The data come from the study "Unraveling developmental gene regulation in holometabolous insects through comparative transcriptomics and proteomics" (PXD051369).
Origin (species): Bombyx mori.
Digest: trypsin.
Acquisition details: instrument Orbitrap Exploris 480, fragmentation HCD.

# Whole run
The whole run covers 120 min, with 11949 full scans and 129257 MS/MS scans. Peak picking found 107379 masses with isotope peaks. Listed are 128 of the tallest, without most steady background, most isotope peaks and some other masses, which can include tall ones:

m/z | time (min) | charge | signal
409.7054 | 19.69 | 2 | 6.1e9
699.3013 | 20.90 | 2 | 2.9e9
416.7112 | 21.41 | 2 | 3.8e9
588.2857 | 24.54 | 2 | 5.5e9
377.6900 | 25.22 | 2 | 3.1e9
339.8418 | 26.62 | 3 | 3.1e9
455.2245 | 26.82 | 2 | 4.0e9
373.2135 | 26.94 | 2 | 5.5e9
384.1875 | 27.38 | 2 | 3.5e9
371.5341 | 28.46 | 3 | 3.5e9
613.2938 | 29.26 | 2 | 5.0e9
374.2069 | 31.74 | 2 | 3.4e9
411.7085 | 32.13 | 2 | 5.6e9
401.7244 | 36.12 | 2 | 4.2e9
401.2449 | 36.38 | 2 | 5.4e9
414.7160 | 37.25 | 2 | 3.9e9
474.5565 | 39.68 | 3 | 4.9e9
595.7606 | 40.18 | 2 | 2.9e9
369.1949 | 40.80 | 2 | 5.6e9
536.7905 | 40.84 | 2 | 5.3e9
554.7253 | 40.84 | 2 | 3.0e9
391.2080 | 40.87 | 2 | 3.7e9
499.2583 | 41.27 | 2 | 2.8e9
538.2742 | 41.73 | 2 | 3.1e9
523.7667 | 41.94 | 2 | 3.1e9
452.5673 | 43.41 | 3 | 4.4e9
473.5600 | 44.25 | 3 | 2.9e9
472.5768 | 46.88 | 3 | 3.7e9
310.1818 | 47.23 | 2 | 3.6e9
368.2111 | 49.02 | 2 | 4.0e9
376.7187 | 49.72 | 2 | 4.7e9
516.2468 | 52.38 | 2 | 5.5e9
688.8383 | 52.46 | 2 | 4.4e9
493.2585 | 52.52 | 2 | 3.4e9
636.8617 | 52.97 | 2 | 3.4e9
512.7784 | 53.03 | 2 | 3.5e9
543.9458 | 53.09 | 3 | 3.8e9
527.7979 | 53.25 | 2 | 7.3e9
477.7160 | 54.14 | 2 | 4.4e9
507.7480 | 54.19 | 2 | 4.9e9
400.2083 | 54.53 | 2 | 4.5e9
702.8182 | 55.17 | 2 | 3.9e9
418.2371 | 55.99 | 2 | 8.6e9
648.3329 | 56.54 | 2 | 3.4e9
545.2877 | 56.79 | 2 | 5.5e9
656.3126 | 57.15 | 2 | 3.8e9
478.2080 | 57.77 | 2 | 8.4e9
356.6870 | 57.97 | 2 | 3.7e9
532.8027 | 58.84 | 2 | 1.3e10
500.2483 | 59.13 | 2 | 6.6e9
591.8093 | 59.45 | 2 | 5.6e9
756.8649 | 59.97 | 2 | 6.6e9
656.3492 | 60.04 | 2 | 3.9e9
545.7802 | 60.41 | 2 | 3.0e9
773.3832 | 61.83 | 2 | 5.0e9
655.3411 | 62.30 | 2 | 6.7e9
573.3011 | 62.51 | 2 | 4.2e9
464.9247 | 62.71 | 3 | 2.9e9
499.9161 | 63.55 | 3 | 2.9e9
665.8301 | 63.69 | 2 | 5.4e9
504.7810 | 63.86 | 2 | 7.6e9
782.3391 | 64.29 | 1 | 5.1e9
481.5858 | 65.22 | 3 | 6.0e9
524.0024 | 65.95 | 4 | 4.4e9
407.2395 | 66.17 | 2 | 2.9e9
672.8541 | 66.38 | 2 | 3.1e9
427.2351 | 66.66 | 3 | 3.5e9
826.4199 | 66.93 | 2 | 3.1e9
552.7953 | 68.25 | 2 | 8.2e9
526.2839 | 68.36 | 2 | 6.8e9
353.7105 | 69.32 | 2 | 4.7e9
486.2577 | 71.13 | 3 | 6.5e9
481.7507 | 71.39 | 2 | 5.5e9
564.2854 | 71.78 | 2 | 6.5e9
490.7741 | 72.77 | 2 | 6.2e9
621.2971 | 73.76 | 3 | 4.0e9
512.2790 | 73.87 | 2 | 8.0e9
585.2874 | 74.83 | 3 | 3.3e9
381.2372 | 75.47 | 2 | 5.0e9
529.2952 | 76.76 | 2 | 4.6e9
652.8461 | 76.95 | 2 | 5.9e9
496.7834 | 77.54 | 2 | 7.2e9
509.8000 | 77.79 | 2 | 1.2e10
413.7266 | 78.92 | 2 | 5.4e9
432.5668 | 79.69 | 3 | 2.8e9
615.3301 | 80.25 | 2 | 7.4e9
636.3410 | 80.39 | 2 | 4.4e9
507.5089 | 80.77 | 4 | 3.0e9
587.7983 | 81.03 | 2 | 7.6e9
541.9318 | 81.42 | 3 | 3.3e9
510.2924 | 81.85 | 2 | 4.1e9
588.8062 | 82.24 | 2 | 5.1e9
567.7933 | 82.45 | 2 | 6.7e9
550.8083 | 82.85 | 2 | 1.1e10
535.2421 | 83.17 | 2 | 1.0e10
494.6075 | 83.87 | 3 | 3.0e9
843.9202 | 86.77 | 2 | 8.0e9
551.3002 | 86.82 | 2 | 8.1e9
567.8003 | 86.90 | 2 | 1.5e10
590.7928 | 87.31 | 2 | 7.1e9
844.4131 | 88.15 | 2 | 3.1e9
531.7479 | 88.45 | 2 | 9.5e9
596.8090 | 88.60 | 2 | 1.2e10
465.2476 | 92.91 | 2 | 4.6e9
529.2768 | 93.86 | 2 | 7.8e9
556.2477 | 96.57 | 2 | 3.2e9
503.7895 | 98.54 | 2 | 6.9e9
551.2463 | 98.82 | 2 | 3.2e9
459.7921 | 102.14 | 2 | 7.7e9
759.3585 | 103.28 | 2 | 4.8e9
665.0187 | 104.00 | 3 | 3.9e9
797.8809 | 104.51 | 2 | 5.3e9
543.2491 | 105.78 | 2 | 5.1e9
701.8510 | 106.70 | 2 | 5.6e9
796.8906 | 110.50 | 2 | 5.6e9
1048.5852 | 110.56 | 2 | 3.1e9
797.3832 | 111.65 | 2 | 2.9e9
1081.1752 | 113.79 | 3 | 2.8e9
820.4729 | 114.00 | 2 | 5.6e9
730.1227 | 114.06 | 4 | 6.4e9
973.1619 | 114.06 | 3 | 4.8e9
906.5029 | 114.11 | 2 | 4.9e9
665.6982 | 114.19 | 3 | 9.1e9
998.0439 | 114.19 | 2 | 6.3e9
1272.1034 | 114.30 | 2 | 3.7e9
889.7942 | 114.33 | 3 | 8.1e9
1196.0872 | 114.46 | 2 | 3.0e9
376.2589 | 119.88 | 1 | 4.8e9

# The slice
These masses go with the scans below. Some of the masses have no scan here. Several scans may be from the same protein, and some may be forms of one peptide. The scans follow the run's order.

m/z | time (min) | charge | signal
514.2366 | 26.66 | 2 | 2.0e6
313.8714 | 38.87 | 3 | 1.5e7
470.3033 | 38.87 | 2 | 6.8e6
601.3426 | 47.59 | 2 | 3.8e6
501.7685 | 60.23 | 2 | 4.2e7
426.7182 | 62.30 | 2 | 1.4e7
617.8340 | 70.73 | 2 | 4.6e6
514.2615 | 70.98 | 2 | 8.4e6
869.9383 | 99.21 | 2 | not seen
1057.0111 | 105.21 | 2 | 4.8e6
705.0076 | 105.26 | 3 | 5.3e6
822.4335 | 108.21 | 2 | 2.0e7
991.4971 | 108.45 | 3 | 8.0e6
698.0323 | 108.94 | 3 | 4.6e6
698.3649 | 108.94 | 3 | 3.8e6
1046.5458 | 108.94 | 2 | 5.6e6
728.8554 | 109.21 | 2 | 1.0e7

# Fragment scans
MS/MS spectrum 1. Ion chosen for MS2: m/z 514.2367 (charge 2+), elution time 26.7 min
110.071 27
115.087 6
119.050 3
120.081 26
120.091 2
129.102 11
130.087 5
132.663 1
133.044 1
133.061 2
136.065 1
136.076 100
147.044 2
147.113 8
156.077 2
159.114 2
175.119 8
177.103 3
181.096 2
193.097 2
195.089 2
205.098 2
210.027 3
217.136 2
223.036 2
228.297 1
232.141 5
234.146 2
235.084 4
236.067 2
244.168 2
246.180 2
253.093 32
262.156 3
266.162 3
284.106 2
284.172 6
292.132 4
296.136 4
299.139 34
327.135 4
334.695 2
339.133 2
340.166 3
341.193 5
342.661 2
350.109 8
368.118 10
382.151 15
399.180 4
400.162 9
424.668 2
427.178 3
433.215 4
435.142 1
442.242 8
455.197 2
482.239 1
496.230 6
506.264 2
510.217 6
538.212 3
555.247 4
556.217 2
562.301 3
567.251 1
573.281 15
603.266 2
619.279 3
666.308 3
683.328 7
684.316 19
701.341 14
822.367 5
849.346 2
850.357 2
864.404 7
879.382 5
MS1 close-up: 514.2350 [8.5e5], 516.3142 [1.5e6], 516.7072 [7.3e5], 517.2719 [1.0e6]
Putative peptide: YYQMTGHK (0.99)
Fragment matches: 110.07 (imm(H)); 129.10 (y1-H2O); 130.09 (y1-NH3); 136.08 (imm(Y)); 147.11 (y1); 195.09 (int. GH); 266.16 (y2-H2O); 284.17 (y2); 292.13 (int. YQ); 296.14 (int. TGH); 299.14 (a2); 327.14 (b2); 341.19 (y3); 342.66 (y6-NH3(2+)); 427.18 (int. MTGH); 442.24 (y4); 455.20 (b3); 573.28 (y5); 683.33 (y6-H2O); 684.32 (y6-NH3); 701.34 (y6); 864.40 (y7)

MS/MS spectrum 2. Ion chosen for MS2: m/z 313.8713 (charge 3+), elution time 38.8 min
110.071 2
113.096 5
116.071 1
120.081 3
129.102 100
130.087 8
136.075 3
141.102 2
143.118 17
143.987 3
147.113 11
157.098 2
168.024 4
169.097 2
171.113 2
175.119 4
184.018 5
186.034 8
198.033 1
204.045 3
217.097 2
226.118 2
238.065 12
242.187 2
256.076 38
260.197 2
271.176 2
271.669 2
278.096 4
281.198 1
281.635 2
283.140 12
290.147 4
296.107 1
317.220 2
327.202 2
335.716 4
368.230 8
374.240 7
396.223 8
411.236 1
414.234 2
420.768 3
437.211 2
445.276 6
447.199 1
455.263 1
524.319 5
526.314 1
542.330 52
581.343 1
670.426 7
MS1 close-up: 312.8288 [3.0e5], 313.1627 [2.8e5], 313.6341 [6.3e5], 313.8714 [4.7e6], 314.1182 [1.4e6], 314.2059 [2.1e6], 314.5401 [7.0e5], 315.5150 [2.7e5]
Putative peptide: VGLKPAGGIK (0.99)
Fragment matches: 129.10 (a2); 130.09 (y1-NH3); 141.10 (int. PA-CO); 143.12 (int. GL-CO); 147.11 (y1); 157.10 (b2); 169.10 (int. PA); 171.11 (int. GL); 226.12 (int. PAG); 242.19 (a3); 260.20 (y2); 271.67 (y6(2+)); 283.14 (int. PAGG); 317.22 (y3); 327.20 (y7-NH3(2+)); 335.72 (y7(2+)); 374.24 (y4); 396.22 (int. PAGGI); 420.77 (y9(2+)); 445.28 (y5); 542.33 (y6); 670.43 (y7)

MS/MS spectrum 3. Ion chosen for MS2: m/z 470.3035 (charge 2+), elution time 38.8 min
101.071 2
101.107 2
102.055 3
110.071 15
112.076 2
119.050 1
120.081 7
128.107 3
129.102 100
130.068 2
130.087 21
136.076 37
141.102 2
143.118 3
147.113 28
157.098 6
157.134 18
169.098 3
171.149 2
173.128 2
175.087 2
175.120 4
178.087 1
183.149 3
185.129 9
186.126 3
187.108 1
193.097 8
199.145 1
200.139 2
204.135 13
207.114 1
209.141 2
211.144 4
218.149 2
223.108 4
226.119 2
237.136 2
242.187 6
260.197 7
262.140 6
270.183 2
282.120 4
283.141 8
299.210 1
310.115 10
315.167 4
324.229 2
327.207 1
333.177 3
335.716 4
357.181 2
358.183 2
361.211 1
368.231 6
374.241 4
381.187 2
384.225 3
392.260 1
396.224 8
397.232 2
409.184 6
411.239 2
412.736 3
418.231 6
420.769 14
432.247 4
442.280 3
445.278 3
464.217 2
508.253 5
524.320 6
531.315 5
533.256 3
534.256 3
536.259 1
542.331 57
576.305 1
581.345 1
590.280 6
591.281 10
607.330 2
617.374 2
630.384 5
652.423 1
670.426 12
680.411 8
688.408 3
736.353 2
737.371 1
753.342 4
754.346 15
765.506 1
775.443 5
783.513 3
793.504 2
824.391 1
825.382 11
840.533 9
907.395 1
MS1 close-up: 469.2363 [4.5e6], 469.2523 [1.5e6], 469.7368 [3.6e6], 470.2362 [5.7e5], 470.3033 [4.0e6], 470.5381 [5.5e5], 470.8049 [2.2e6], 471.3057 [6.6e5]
Same neutral mass as scan 2, in a different charge state and at about the same time. The peaks in common include that scan's y1, y2, y4, y5, y6, y7, y7(2+) and y9(2+).
Putative peptide: VGLKPAGGIK (0.99)
Fragment matches: 101.11 (imm(K)); 129.10 (a2); 130.09 (y1-NH3); 141.10 (int. PA-CO); 147.11 (y1); 157.10 (b2); 169.10 (int. PA); 226.12 (int. PAG); 242.19 (a3); 260.20 (y2); 270.18 (b3); 283.14 (int. PAGG); 299.21 (y3-H2O); 327.21 (y7-NH3(2+)); 335.72 (y7(2+)); 374.24 (y4); 392.26 (y8(2+)); 396.22 (int. PAGGI); 420.77 (y9(2+)); 445.28 (y5); 542.33 (y6); 670.43 (y7); 680.41 (b8); 783.51 (y8); 840.53 (y9)
Another precursor seems to contribute: IAYGDGVDK (2+), giving 185.13 (b2); 262.14 (y2); 361.21 (y3); 418.23 (y4); 533.26 (y5); 590.28 (y6); 753.34 (y7)

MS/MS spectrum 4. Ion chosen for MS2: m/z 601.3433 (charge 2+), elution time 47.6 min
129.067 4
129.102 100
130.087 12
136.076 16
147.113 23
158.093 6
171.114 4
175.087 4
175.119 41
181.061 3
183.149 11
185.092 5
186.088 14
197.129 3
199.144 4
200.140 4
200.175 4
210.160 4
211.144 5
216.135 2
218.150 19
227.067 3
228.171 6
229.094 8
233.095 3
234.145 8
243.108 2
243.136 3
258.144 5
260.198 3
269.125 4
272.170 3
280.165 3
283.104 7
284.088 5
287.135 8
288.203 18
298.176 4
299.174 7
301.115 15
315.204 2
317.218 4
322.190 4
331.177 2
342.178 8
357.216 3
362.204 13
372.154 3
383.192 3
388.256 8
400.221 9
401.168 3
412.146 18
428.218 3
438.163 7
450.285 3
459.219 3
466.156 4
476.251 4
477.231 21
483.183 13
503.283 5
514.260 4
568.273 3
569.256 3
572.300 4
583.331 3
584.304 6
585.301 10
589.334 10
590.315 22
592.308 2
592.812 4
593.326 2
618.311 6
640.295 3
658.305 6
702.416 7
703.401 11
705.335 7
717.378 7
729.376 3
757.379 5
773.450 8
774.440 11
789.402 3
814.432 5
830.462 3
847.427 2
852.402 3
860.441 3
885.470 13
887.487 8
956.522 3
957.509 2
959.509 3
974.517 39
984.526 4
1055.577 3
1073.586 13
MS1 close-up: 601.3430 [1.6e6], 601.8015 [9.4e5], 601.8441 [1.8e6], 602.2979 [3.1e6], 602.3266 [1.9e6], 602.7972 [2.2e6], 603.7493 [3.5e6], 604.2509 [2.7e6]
Putative peptide: KVSGLVDDAVAK (0.99)
Fragment matches: 129.10 (y1-H2O); 130.09 (y1-NH3); 147.11 (y1); 200.14 (y2-H2O); 200.18 (a2); 210.16 (b2-H2O); 211.14 (b2-NH3); 218.15 (y2); 228.17 (b2); 258.14 (int. SGL); 298.18 (b3-NH3); 315.20 (b3); 317.22 (y3); 357.22 (int. VSGL); 388.26 (y4); 401.17 (int. VDDA); 503.28 (y5); 618.31 (y6); 717.38 (y7); 814.43 (b8); 830.46 (y8); 885.47 (b9); 887.49 (y9); 974.52 (y10); 1055.58 (b11); 1073.59 (y11)

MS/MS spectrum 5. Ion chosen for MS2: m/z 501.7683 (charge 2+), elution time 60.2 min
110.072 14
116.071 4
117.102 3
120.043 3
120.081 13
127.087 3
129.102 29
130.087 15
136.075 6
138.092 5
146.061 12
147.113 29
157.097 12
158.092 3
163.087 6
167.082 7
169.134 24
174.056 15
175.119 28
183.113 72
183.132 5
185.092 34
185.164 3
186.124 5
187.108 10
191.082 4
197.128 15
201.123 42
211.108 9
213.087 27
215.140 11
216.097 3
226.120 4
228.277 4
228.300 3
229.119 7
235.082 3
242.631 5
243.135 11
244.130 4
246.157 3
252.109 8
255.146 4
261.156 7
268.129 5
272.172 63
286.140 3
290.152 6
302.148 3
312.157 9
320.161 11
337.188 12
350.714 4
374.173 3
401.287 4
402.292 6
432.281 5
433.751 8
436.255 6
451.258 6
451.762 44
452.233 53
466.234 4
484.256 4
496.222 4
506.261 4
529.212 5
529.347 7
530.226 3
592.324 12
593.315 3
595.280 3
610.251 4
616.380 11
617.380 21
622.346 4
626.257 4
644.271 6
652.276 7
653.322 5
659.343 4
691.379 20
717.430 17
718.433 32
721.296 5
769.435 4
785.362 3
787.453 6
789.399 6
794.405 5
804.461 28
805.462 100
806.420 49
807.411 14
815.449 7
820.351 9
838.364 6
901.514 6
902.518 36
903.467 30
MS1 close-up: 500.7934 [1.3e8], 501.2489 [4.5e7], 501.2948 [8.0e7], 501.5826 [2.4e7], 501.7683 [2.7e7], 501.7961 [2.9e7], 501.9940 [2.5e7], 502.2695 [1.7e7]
Putative peptide: VPDVC(cam)TALK (0.99)
Fragment matches: 129.10 (y1-H2O); 130.09 (y1-NH3); 147.11 (y1); 169.13 (a2); 197.13 (b2); 312.16 (b3); 337.19 (y6-H2O(2+)); 432.28 (y4); 452.23 (y8(2+)); 592.32 (y5); 644.27 (int. PDVC(cam)TA); 691.38 (y6); 806.42 (y7); 903.47 (y8)

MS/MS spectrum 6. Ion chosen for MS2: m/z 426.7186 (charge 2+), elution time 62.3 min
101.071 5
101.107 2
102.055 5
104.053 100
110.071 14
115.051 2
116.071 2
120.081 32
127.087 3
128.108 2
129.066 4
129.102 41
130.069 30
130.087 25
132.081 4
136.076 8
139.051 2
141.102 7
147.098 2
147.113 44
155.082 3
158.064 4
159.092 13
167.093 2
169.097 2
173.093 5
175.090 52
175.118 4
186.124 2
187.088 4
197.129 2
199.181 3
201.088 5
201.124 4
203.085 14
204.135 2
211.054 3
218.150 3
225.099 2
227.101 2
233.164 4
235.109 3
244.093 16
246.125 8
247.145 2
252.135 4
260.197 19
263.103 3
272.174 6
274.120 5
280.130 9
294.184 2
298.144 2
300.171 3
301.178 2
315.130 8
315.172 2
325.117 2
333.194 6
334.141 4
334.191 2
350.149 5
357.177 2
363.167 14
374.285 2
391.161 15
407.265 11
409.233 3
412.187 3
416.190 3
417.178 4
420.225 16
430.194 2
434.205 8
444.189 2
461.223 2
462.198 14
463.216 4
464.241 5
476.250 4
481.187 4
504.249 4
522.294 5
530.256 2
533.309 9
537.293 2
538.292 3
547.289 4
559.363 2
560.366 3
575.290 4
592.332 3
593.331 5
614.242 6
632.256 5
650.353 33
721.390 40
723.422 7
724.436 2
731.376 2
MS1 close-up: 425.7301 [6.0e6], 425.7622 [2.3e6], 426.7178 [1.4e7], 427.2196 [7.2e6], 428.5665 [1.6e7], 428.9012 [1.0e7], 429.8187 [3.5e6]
Putative peptide: MAGADFIK (0.99)
Fragment matches: 101.07 (int. AG-CO); 101.11 (imm(K)); 104.05 (imm(M)); 120.08 (imm(F)); 129.07 (int. AG); 129.10 (y1-H2O); 130.09 (y1-NH3); 147.11 (y1); 175.09 (a2); 203.09 (b2); 235.11 (int. DF-CO); 244.09 (int. GAD); 260.20 (y2); 263.10 (int. DF); 315.13 (int. AGAD); 334.14 (int. ADF); 391.16 (int. GADF); 407.27 (y3); 522.29 (y4); 593.33 (y5); 650.35 (y6); 721.39 (y7)

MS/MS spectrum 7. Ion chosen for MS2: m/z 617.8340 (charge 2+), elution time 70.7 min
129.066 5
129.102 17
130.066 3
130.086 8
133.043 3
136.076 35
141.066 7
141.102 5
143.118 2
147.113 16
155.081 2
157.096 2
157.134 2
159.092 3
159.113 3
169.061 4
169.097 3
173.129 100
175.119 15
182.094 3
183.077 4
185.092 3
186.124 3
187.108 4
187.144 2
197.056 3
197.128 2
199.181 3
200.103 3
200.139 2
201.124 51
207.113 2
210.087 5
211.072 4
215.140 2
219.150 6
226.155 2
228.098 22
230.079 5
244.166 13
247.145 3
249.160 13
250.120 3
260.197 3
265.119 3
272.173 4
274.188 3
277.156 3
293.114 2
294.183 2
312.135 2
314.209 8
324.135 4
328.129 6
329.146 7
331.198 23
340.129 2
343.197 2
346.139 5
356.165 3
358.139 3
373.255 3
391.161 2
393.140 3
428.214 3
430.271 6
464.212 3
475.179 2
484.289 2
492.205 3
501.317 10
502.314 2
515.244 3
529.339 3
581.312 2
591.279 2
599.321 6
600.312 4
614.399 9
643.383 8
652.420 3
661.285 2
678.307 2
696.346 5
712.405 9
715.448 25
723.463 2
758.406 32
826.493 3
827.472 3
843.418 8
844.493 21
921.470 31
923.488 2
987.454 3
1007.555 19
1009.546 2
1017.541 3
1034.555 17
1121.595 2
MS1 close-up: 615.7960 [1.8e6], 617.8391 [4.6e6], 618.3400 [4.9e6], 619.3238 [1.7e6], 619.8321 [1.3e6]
Putative peptide: SILYN(deam)NVVSPK (0.85)
Fragment matches: 129.10 (y1-H2O); 130.09 (y1-NH3); 136.08 (imm(Y)); 147.11 (y1); 157.10 (int. SP-CO); 159.11 (int. VS-CO); 169.10 (int. VS-H2O); 173.13 (a2); 185.09 (int. SP); 187.11 (int. VS); 201.12 (b2); 226.16 (y2-H2O); 230.08 (int. N(deam)N); 244.17 (y2); 249.16 (int. LY-CO); 277.16 (int. LY); 314.21 (b3); 329.15 (int. N(deam)NV); 331.20 (y3); 393.14 (int. YN(deam)N); 428.21 (int. N(deam)NVV); 430.27 (y4); 529.34 (y5); 643.38 (y6); 758.41 (y7); 921.47 (y8); 1034.56 (y9)

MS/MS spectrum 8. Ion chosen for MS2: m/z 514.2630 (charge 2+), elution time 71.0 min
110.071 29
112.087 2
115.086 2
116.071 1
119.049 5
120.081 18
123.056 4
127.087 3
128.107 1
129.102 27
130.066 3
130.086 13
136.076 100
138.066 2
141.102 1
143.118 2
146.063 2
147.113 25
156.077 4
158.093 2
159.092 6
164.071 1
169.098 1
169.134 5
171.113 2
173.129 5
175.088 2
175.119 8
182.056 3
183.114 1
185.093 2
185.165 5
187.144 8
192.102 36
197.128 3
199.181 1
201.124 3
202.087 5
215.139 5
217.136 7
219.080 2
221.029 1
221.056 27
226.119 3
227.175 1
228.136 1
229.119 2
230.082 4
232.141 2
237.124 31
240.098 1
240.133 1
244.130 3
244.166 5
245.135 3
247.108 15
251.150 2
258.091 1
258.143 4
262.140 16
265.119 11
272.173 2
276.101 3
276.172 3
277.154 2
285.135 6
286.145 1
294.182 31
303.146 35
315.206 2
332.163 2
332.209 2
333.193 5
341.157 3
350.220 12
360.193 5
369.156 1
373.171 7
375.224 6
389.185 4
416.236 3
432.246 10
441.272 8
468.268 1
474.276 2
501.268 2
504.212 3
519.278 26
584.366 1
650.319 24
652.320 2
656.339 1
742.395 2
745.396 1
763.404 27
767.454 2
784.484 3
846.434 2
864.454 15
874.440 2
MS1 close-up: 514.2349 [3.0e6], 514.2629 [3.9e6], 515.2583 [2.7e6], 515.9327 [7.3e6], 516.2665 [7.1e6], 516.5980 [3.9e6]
Putative peptide: YTLMSGLDK (0.90)
Fragment matches: 129.10 (y1-H2O); 130.09 (y1-NH3); 136.08 (imm(Y)); 143.12 (int. GL-CO); 147.11 (y1); 171.11 (int. GL); 187.14 (int. TL-CO); 197.13 (int. TL-H2O); 201.12 (int. LD-CO); 215.14 (int. TL); 217.14 (int. LM-CO); 219.08 (int. MS); 229.12 (int. LD); 237.12 (a2); 240.13 (int. SGL-H2O); 244.13 (y2-H2O); 245.14 (int. LM); 247.11 (b2-H2O); 258.09 (int. MSG-H2O); 258.14 (int. SGL); 262.14 (y2); 265.12 (b2); 276.10 (int. MSG); 332.16 (int. LMS); 360.19 (b3-H2O); 373.17 (int. SGLD); 375.22 (y3); 389.19 (int. LMSG); 432.25 (y4); 501.27 (y5-H2O); 519.28 (y5); 650.32 (y6); 745.40 (y7-H2O); 763.40 (y7); 846.43 (y8-H2O); 864.45 (y8)

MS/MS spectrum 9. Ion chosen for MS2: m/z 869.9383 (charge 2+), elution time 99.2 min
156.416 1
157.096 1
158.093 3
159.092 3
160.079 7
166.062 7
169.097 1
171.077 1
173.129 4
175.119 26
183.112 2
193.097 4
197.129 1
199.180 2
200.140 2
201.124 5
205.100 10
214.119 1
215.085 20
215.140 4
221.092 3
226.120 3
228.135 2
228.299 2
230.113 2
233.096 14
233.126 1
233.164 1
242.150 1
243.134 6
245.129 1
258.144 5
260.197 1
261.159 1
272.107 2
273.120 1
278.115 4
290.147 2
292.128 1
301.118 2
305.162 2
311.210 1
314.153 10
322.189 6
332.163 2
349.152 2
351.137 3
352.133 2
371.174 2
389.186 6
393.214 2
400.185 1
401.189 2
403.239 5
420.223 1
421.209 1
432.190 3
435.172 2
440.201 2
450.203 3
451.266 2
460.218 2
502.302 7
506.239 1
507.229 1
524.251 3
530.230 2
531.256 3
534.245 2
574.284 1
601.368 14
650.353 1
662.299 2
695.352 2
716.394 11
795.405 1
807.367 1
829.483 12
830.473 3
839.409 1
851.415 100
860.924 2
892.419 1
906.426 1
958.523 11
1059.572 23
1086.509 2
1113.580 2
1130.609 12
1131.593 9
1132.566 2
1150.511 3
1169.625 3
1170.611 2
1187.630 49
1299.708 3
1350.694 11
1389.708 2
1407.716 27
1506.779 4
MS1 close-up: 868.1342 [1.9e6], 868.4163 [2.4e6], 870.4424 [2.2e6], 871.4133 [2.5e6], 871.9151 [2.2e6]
Putative peptide: MTVGYGATEIDVVIDR (0.99)
Fragment matches: 157.10 (int. VG); 158.09 (y1-NH3); 173.13 (int. TV-CO); 175.12 (y1); 183.11 (int. TV-H2O); 193.10 (int. GY-CO); 201.12 (int. TV); 205.10 (a2); 215.09 (b2-H2O); 215.14 (int. EI-CO); 221.09 (int. GY); 230.11 (int. GAT); 233.10 (b2); 243.13 (int. EI); 258.14 (int. TVG); 273.12 (y2-NH3); 278.12 (int. GYG); 290.15 (y2); 292.13 (int. YGA); 314.15 (b3-H2O); 332.16 (b3); 349.15 (int. GYGA); 371.17 (b4-H2O); 389.19 (b4); 421.21 (int. TVGY); 502.30 (y4); 534.25 (b5-H2O); 601.37 (y5); 662.30 (b7-H2O); 695.35 (y13-H2O(2+)); 716.39 (y6); 829.48 (y7); 958.52 (y8); 1059.57 (y9); 1113.58 (y10-NH3); 1130.61 (y10); 1169.63 (y11-H2O); 1170.61 (y11-NH3); 1187.63 (y11); 1350.69 (y12); 1389.71 (y13-H2O); 1407.72 (y13); 1506.78 (y14)

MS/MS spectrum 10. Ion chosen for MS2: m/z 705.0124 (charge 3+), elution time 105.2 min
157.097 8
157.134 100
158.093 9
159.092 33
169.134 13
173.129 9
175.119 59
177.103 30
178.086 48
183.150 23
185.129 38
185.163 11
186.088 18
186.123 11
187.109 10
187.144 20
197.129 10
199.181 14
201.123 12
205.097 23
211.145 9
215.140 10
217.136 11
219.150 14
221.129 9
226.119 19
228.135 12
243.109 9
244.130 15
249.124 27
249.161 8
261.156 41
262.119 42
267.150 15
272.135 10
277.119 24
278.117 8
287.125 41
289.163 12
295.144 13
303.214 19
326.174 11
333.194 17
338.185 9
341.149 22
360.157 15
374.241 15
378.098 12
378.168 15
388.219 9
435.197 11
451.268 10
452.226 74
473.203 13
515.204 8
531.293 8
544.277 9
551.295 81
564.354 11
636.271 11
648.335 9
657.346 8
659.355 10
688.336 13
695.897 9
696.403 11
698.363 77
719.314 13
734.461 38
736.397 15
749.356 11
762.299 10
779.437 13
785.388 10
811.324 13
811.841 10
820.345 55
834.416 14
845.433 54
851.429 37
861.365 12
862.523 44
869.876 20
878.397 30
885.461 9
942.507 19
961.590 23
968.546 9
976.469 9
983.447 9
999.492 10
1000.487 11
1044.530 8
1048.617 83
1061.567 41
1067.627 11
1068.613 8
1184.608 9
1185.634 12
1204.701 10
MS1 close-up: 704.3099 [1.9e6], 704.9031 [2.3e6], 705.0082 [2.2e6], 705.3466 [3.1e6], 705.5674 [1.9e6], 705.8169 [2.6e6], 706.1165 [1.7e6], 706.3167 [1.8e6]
Putative peptide: AIFETIDDM(ox)PLDNTFINK (0.90)
Fragment matches: 157.13 (a2); 185.13 (b2); 244.13 (y2-NH3); 261.16 (y2); 374.24 (y3); 544.28 (b5-H2O); 736.40 (y6); 851.43 (y7); 1044.53 (y9-NH3); 1061.57 (y9)
Another precursor seems to contribute: GFGVSVQGIIIYR (2+), giving 175.12 (y1); 205.10 (b2); 262.12 (b3); 338.19 (y2); 451.27 (y3); 564.35 (y4); 734.46 (y6); 961.59 (y8); 1048.62 (y9); 1204.70 (y11)

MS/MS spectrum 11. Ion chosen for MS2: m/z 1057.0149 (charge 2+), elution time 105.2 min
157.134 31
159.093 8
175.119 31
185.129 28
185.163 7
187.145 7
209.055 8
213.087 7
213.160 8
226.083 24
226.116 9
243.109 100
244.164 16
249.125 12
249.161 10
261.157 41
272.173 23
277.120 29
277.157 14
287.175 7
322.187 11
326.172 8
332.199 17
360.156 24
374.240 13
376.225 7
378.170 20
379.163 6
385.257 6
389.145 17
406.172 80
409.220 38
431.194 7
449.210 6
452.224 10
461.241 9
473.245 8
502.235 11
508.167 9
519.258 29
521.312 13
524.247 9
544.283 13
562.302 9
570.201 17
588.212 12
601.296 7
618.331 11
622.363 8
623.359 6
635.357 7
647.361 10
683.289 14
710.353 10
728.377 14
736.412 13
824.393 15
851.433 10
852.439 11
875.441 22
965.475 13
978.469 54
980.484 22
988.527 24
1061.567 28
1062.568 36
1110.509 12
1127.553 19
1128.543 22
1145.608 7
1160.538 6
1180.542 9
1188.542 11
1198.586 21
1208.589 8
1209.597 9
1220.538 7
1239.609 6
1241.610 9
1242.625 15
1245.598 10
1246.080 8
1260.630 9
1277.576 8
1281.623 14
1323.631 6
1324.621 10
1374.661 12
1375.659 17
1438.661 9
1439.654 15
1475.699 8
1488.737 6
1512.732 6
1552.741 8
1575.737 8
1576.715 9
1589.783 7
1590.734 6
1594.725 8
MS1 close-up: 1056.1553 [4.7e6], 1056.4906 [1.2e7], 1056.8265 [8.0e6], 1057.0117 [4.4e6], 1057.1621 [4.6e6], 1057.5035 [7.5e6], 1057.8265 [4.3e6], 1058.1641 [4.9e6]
The same neutral mass as scan 10, in a different charge state and at about the same time. Recurring here: that scan's b2, y2, y3, y6, y7 and y9.
Putative peptide: AIFETIDDM(ox)PLDNTFINK (0.99)
Fragment matches: 157.13 (a2); 185.13 (b2); 261.16 (y2); 332.20 (b3); 374.24 (y3); 461.24 (b4); 521.31 (y4); 544.28 (b5-H2O); 622.36 (y5); 736.41 (y6); 851.43 (y7); 852.44 (y7 13C); 1061.57 (y9); 1062.57 (y9 13C); 1208.59 (y10); 1209.60 (y10 13C); 1323.63 (y11); 1374.66 (y12-CH4SO); 1375.66 (y12-CH4SO 13C); 1438.66 (y12); 1439.65 (y12 13C)
Another precursor seems to contribute: EM(ox)SYNIDALGAGGSVDETVIYSQDSYLPR (3+), giving 175.12 (y1); 272.17 (y2); 385.26 (y3); 635.36 (y5); 965.48 (y8); 1128.54 (y9)

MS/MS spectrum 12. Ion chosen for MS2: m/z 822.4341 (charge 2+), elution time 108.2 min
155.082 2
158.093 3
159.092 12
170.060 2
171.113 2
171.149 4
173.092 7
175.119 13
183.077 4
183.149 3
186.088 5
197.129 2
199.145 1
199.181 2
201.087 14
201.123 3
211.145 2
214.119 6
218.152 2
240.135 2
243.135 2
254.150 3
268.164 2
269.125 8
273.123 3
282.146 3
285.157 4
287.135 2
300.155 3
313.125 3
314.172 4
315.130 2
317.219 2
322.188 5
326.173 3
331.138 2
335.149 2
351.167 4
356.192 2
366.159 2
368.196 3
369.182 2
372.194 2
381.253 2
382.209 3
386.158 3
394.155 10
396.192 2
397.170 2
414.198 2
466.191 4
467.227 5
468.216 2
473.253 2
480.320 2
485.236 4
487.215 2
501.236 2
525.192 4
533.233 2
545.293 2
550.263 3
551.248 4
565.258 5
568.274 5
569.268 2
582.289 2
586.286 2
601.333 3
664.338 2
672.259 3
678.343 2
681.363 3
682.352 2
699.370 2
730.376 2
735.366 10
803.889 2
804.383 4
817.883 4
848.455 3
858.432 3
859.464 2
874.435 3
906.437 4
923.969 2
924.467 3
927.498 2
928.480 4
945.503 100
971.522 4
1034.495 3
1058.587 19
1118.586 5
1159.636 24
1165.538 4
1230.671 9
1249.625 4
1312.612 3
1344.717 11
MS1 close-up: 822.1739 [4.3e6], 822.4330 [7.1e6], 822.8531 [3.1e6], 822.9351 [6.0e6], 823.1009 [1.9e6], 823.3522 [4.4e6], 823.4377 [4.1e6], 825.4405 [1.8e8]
Putative peptide: EAVNATLPIGLVMC(cam)R (0.99)
Fragment matches: 158.09 (y1-NH3); 171.11 (int. AV); 173.09 (a2); 175.12 (y1); 183.08 (b2-H2O); 183.15 (int. LP-CO); 186.09 (int. NA); 201.09 (b2); 211.15 (int. LP); 214.12 (int. VN); 268.16 (int. PIG); 269.13 (int. NAT-H2O); 282.15 (b3-H2O); 285.16 (int. AVN); 287.14 (int. NAT); 300.16 (b3); 335.15 (y2); 356.19 (int. AVNA); 381.25 (int. LPIG); 396.19 (b4-H2O); 397.17 (b4-NH3); 414.20 (b4); 466.19 (y3); 467.23 (b5-H2O); 473.25 (y8(2+)); 480.32 (int. PIGLV); 485.24 (b5); 565.26 (y4); 568.27 (b6-H2O); 586.29 (b6); 678.34 (y5); 681.36 (b7-H2O); 699.37 (b7); 735.37 (y6); 848.46 (y7); 928.48 (y8-NH3); 945.50 (y8); 1058.59 (y9); 1159.64 (y10); 1230.67 (y11); 1344.72 (y12)

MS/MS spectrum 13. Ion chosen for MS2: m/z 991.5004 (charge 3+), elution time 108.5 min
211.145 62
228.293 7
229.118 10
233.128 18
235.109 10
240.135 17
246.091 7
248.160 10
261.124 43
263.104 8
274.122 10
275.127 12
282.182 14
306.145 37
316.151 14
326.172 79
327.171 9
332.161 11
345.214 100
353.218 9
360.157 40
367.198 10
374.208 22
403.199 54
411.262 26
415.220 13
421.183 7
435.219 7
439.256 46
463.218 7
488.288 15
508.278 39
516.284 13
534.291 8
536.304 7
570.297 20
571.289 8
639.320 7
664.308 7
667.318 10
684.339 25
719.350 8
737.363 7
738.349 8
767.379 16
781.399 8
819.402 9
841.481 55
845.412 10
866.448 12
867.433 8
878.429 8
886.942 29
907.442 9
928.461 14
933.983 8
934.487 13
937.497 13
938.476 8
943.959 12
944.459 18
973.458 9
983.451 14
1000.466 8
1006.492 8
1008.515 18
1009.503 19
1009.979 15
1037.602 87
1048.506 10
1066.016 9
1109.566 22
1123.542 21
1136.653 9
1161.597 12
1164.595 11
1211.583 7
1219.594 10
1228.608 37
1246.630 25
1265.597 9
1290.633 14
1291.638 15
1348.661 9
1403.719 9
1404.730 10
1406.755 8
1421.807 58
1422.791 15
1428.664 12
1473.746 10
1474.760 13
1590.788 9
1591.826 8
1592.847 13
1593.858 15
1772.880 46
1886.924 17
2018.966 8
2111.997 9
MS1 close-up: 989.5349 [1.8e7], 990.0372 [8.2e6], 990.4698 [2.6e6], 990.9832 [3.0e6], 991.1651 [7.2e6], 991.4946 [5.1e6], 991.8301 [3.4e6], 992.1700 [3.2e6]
Putative peptide: AAYPIPIDIMNPSDNLHTAAVC(cam)VYPTK as its M+1 isotope (0.99)
Fragment matches: 248.16 (y2); 306.15 (b3); 326.17 (int. PID); 332.16 (int. AYP); 345.21 (y3); 374.21 (int. YPI); 403.20 (b4); 439.26 (int. IPID); 488.29 (a5); 508.28 (y4); 516.28 (b5); 570.30 (int. PIDIM); 664.31 (int. PSDNLH); 684.34 (int. PIDIMN); 767.38 (y6); 866.45 (y7); 878.43 (y16-NH3(2+)); 886.94 (y16(2+)); 937.50 (y8); 943.96 (y17(2+)); 944.46 (y17(2+) 13C); 1000.47 (y18-H2O(2+)); 1008.52 (y9); 1009.50 (b19-NH3(2+)); 1066.02 (y19(2+)); 1109.57 (y10); 1123.54 (y20(2+)); 1219.59 (y22-H2O(2+)); 1228.61 (y22(2+)); 1246.63 (y11); 1473.75 (y13); 1474.76 (y13 13C); 1772.88 (y16); 1886.92 (y17)

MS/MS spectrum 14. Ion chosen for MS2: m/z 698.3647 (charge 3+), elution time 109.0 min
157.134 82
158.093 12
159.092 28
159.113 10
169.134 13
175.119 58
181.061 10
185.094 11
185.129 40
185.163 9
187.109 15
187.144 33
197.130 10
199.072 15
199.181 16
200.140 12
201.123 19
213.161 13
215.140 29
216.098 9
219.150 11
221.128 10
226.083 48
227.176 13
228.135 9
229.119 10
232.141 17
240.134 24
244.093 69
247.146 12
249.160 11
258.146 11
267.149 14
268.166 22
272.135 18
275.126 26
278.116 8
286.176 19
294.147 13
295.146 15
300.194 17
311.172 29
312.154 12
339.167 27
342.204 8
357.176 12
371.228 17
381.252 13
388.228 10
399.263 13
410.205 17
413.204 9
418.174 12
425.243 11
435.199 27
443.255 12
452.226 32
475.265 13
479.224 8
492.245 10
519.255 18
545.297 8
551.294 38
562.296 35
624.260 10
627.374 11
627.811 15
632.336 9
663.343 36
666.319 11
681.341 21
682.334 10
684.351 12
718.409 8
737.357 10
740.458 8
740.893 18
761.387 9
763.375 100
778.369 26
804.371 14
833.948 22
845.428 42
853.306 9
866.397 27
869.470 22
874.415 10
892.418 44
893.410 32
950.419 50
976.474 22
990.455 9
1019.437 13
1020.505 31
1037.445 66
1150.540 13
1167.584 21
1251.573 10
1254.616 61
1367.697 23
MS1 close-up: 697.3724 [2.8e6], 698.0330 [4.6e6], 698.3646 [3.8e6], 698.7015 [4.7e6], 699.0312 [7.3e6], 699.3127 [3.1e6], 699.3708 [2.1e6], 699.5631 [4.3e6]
Putative peptide: AITLIDLTTLSGDDTSSNVR as its M+1 isotope (0.99)
Fragment matches: 157.13 (a2); 158.09 (y1-NH3); 175.12 (y1); 185.13 (b2); 240.13 (int. LSG-H2O); 258.15 (int. LSG); 268.17 (b3-H2O); 286.18 (b3); 342.20 (int. LID); 381.25 (b4-H2O); 388.23 (y3); 399.26 (b4); 475.27 (y4); 562.30 (y5); 627.37 (b6); 663.34 (y6); 740.46 (b7); 778.37 (y7); 893.41 (y8); 950.42 (y9); 1019.44 (y10-H2O); 1037.45 (y10); 1150.54 (y11); 1251.57 (y12)

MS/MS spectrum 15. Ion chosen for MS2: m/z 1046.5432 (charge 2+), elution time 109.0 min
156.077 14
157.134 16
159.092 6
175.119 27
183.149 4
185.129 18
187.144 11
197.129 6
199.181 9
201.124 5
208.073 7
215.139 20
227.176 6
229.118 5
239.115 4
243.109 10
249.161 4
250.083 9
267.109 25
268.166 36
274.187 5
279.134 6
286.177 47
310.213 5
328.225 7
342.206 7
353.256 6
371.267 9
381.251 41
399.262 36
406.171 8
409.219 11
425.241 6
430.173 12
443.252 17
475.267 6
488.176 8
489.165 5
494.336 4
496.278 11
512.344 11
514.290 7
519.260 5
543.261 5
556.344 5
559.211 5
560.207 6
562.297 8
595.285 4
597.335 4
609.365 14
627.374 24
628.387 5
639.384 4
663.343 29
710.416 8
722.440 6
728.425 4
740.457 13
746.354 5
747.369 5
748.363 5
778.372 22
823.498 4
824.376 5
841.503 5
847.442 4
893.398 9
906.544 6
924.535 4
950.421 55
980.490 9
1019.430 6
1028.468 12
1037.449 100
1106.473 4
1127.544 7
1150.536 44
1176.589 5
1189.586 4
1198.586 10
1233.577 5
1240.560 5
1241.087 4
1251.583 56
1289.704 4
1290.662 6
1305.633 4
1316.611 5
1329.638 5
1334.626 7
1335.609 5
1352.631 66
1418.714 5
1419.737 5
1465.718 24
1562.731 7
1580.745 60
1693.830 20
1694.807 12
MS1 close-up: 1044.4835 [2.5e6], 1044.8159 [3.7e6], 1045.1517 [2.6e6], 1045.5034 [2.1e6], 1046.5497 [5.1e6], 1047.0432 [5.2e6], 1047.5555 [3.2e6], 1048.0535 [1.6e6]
Putative peptide: AITLIDLTTLSGDDTSSNVR (0.99)
Fragment matches: 157.13 (a2); 175.12 (y1); 185.13 (b2); 187.14 (int. IT-CO); 197.13 (int. IT-H2O); 199.18 (int. LI-CO); 201.12 (int. LS); 215.14 (int. IT); 227.18 (int. LI); 229.12 (int. ID); 268.17 (b3-H2O); 274.19 (y2); 286.18 (b3); 310.21 (int. ITL-H2O); 328.23 (int. ITL); 342.21 (int. LID); 371.27 (a4); 381.25 (b4-H2O); 399.26 (b4); 443.25 (int. TLID); 475.27 (y4); 494.34 (b5-H2O); 512.34 (b5); 562.30 (y5); 609.37 (b6-H2O); 627.37 (b6); 663.34 (y6); 722.44 (b7-H2O); 740.46 (b7); 778.37 (y7); 823.50 (b8-H2O); 841.50 (b8); 893.40 (y8); 924.54 (b9-H2O); 950.42 (y9); 1037.45 (y10); 1150.54 (y11); 1233.58 (y12-H2O); 1251.58 (y12); 1334.63 (y13-H2O); 1335.61 (y13-NH3); 1352.63 (y13); 1465.72 (y14); 1562.73 (y15-H2O); 1580.75 (y15); 1693.83 (y16)

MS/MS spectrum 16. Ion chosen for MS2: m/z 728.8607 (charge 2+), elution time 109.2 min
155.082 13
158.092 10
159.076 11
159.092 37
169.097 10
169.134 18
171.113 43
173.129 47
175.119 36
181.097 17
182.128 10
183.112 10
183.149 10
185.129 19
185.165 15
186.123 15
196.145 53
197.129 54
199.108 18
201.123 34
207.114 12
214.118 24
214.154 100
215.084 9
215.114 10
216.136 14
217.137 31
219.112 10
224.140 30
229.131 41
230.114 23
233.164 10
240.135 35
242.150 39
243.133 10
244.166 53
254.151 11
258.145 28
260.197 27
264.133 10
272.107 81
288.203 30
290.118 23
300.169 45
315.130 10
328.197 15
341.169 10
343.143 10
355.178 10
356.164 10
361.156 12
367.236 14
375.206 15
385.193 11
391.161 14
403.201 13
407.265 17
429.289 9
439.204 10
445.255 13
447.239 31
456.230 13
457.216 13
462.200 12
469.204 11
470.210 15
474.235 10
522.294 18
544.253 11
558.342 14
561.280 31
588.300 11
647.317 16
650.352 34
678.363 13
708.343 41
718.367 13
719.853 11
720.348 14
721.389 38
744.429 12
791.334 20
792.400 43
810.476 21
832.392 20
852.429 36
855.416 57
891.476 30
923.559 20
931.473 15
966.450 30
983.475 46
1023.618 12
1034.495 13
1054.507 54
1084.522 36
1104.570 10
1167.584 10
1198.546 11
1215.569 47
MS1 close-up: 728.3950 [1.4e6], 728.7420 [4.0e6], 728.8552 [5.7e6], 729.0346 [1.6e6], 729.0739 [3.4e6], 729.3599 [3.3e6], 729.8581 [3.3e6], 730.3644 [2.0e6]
Compared with scan 6, this peptide measures about 604.28 Da heavier. Shared peaks include scan 6's y2, y3, y4, y6 and y7.
Putative peptide: ASMIAMMAGADFIK (0.90)
Fragment matches: 159.08 (b2); 260.20 (y2); 272.11 (b3-H2O); 290.12 (b3); 315.13 (int. AGAD); 375.21 (a4); 385.19 (b4-H2O); 391.16 (int. GADF); 403.20 (b4); 407.27 (y3); 456.23 (b5-H2O); 474.24 (b5); 522.29 (y4); 650.35 (y6); 719.85 (parent-H2O(2+)); 720.35 (parent-NH3(2+)); 721.39 (y7); 852.43 (y8); 966.45 (y9-NH3); 983.48 (y9); 1054.51 (y10); 1167.58 (y11)

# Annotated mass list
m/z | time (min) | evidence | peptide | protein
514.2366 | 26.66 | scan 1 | YYQMTGHK | deoxyribose-phosphate aldolase (A0A8R2AQK8)
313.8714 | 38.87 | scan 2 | VGLKPAGGIK | deoxyribose-phosphate aldolase (A0A8R2AQK8)
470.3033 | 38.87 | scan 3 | VGLKPAGGIK | deoxyribose-phosphate aldolase (A0A8R2AQK8)
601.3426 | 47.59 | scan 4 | KVSGLVDDAVAK | Succinate-semialdehyde dehydrogenase, mitochondrial (A0A8R1WP59)
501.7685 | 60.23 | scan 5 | VPDVC(cam)TALK | deoxyribose-phosphate aldolase (A0A8R2AQK8)
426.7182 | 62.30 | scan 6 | MAGADFIK | deoxyribose-phosphate aldolase (A0A8R2AQK8)
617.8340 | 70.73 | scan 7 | SILYN(deam)NVVSPK | deoxyribose-phosphate aldolase (A0A8R2AQK8)
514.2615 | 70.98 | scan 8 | YTLMSGLDK | Succinate-semialdehyde dehydrogenase, mitochondrial (A0A8R1WP59)
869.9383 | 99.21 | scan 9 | MTVGYGATEIDVVIDR | deoxyribose-phosphate aldolase (A0A8R2AQK8)
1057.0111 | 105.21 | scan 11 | AIFETIDDM(ox)PLDNTFINK | deoxyribose-phosphate aldolase (A0A8R2AQK8)
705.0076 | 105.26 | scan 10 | AIFETIDDM(ox)PLDNTFINK | deoxyribose-phosphate aldolase (A0A8R2AQK8)
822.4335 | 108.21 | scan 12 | EAVNATLPIGLVMC(cam)R | deoxyribose-phosphate aldolase (A0A8R2AQK8)
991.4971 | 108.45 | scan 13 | AAYPIPIDIMNPSDNLHTAAVC(cam)VYPTK as its M+1 isotope | deoxyribose-phosphate aldolase (A0A8R2AQK8)
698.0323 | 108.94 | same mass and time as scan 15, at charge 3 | AITLIDLTTLSGDDTSSNVR | deoxyribose-phosphate aldolase (A0A8R2AQK8)
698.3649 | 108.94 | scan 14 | AITLIDLTTLSGDDTSSNVR as its M+1 isotope | deoxyribose-phosphate aldolase (A0A8R2AQK8)
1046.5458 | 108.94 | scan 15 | AITLIDLTTLSGDDTSSNVR | deoxyribose-phosphate aldolase (A0A8R2AQK8)
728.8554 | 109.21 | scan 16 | ASMIAMMAGADFIK | deoxyribose-phosphate aldolase (A0A8R2AQK8)

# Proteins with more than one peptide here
- Scans 1, 2, 3, 5, 6, 7, 9, 10, 11, 12, 13, 14, 15 and 16: 11 peptides of deoxyribose-phosphate aldolase (A0A8R2AQK8). These scans cover residues 4-21, 30-40, 49-68, 74-109, 142-157, 202-215, 221-235 and 240-257 of its 307 residues.
- Scans 4 and 8: 2 peptides of Succinate-semialdehyde dehydrogenase, mitochondrial (A0A8R1WP59). These scans cover residues 367-378 and 506-514 of its 514 residues.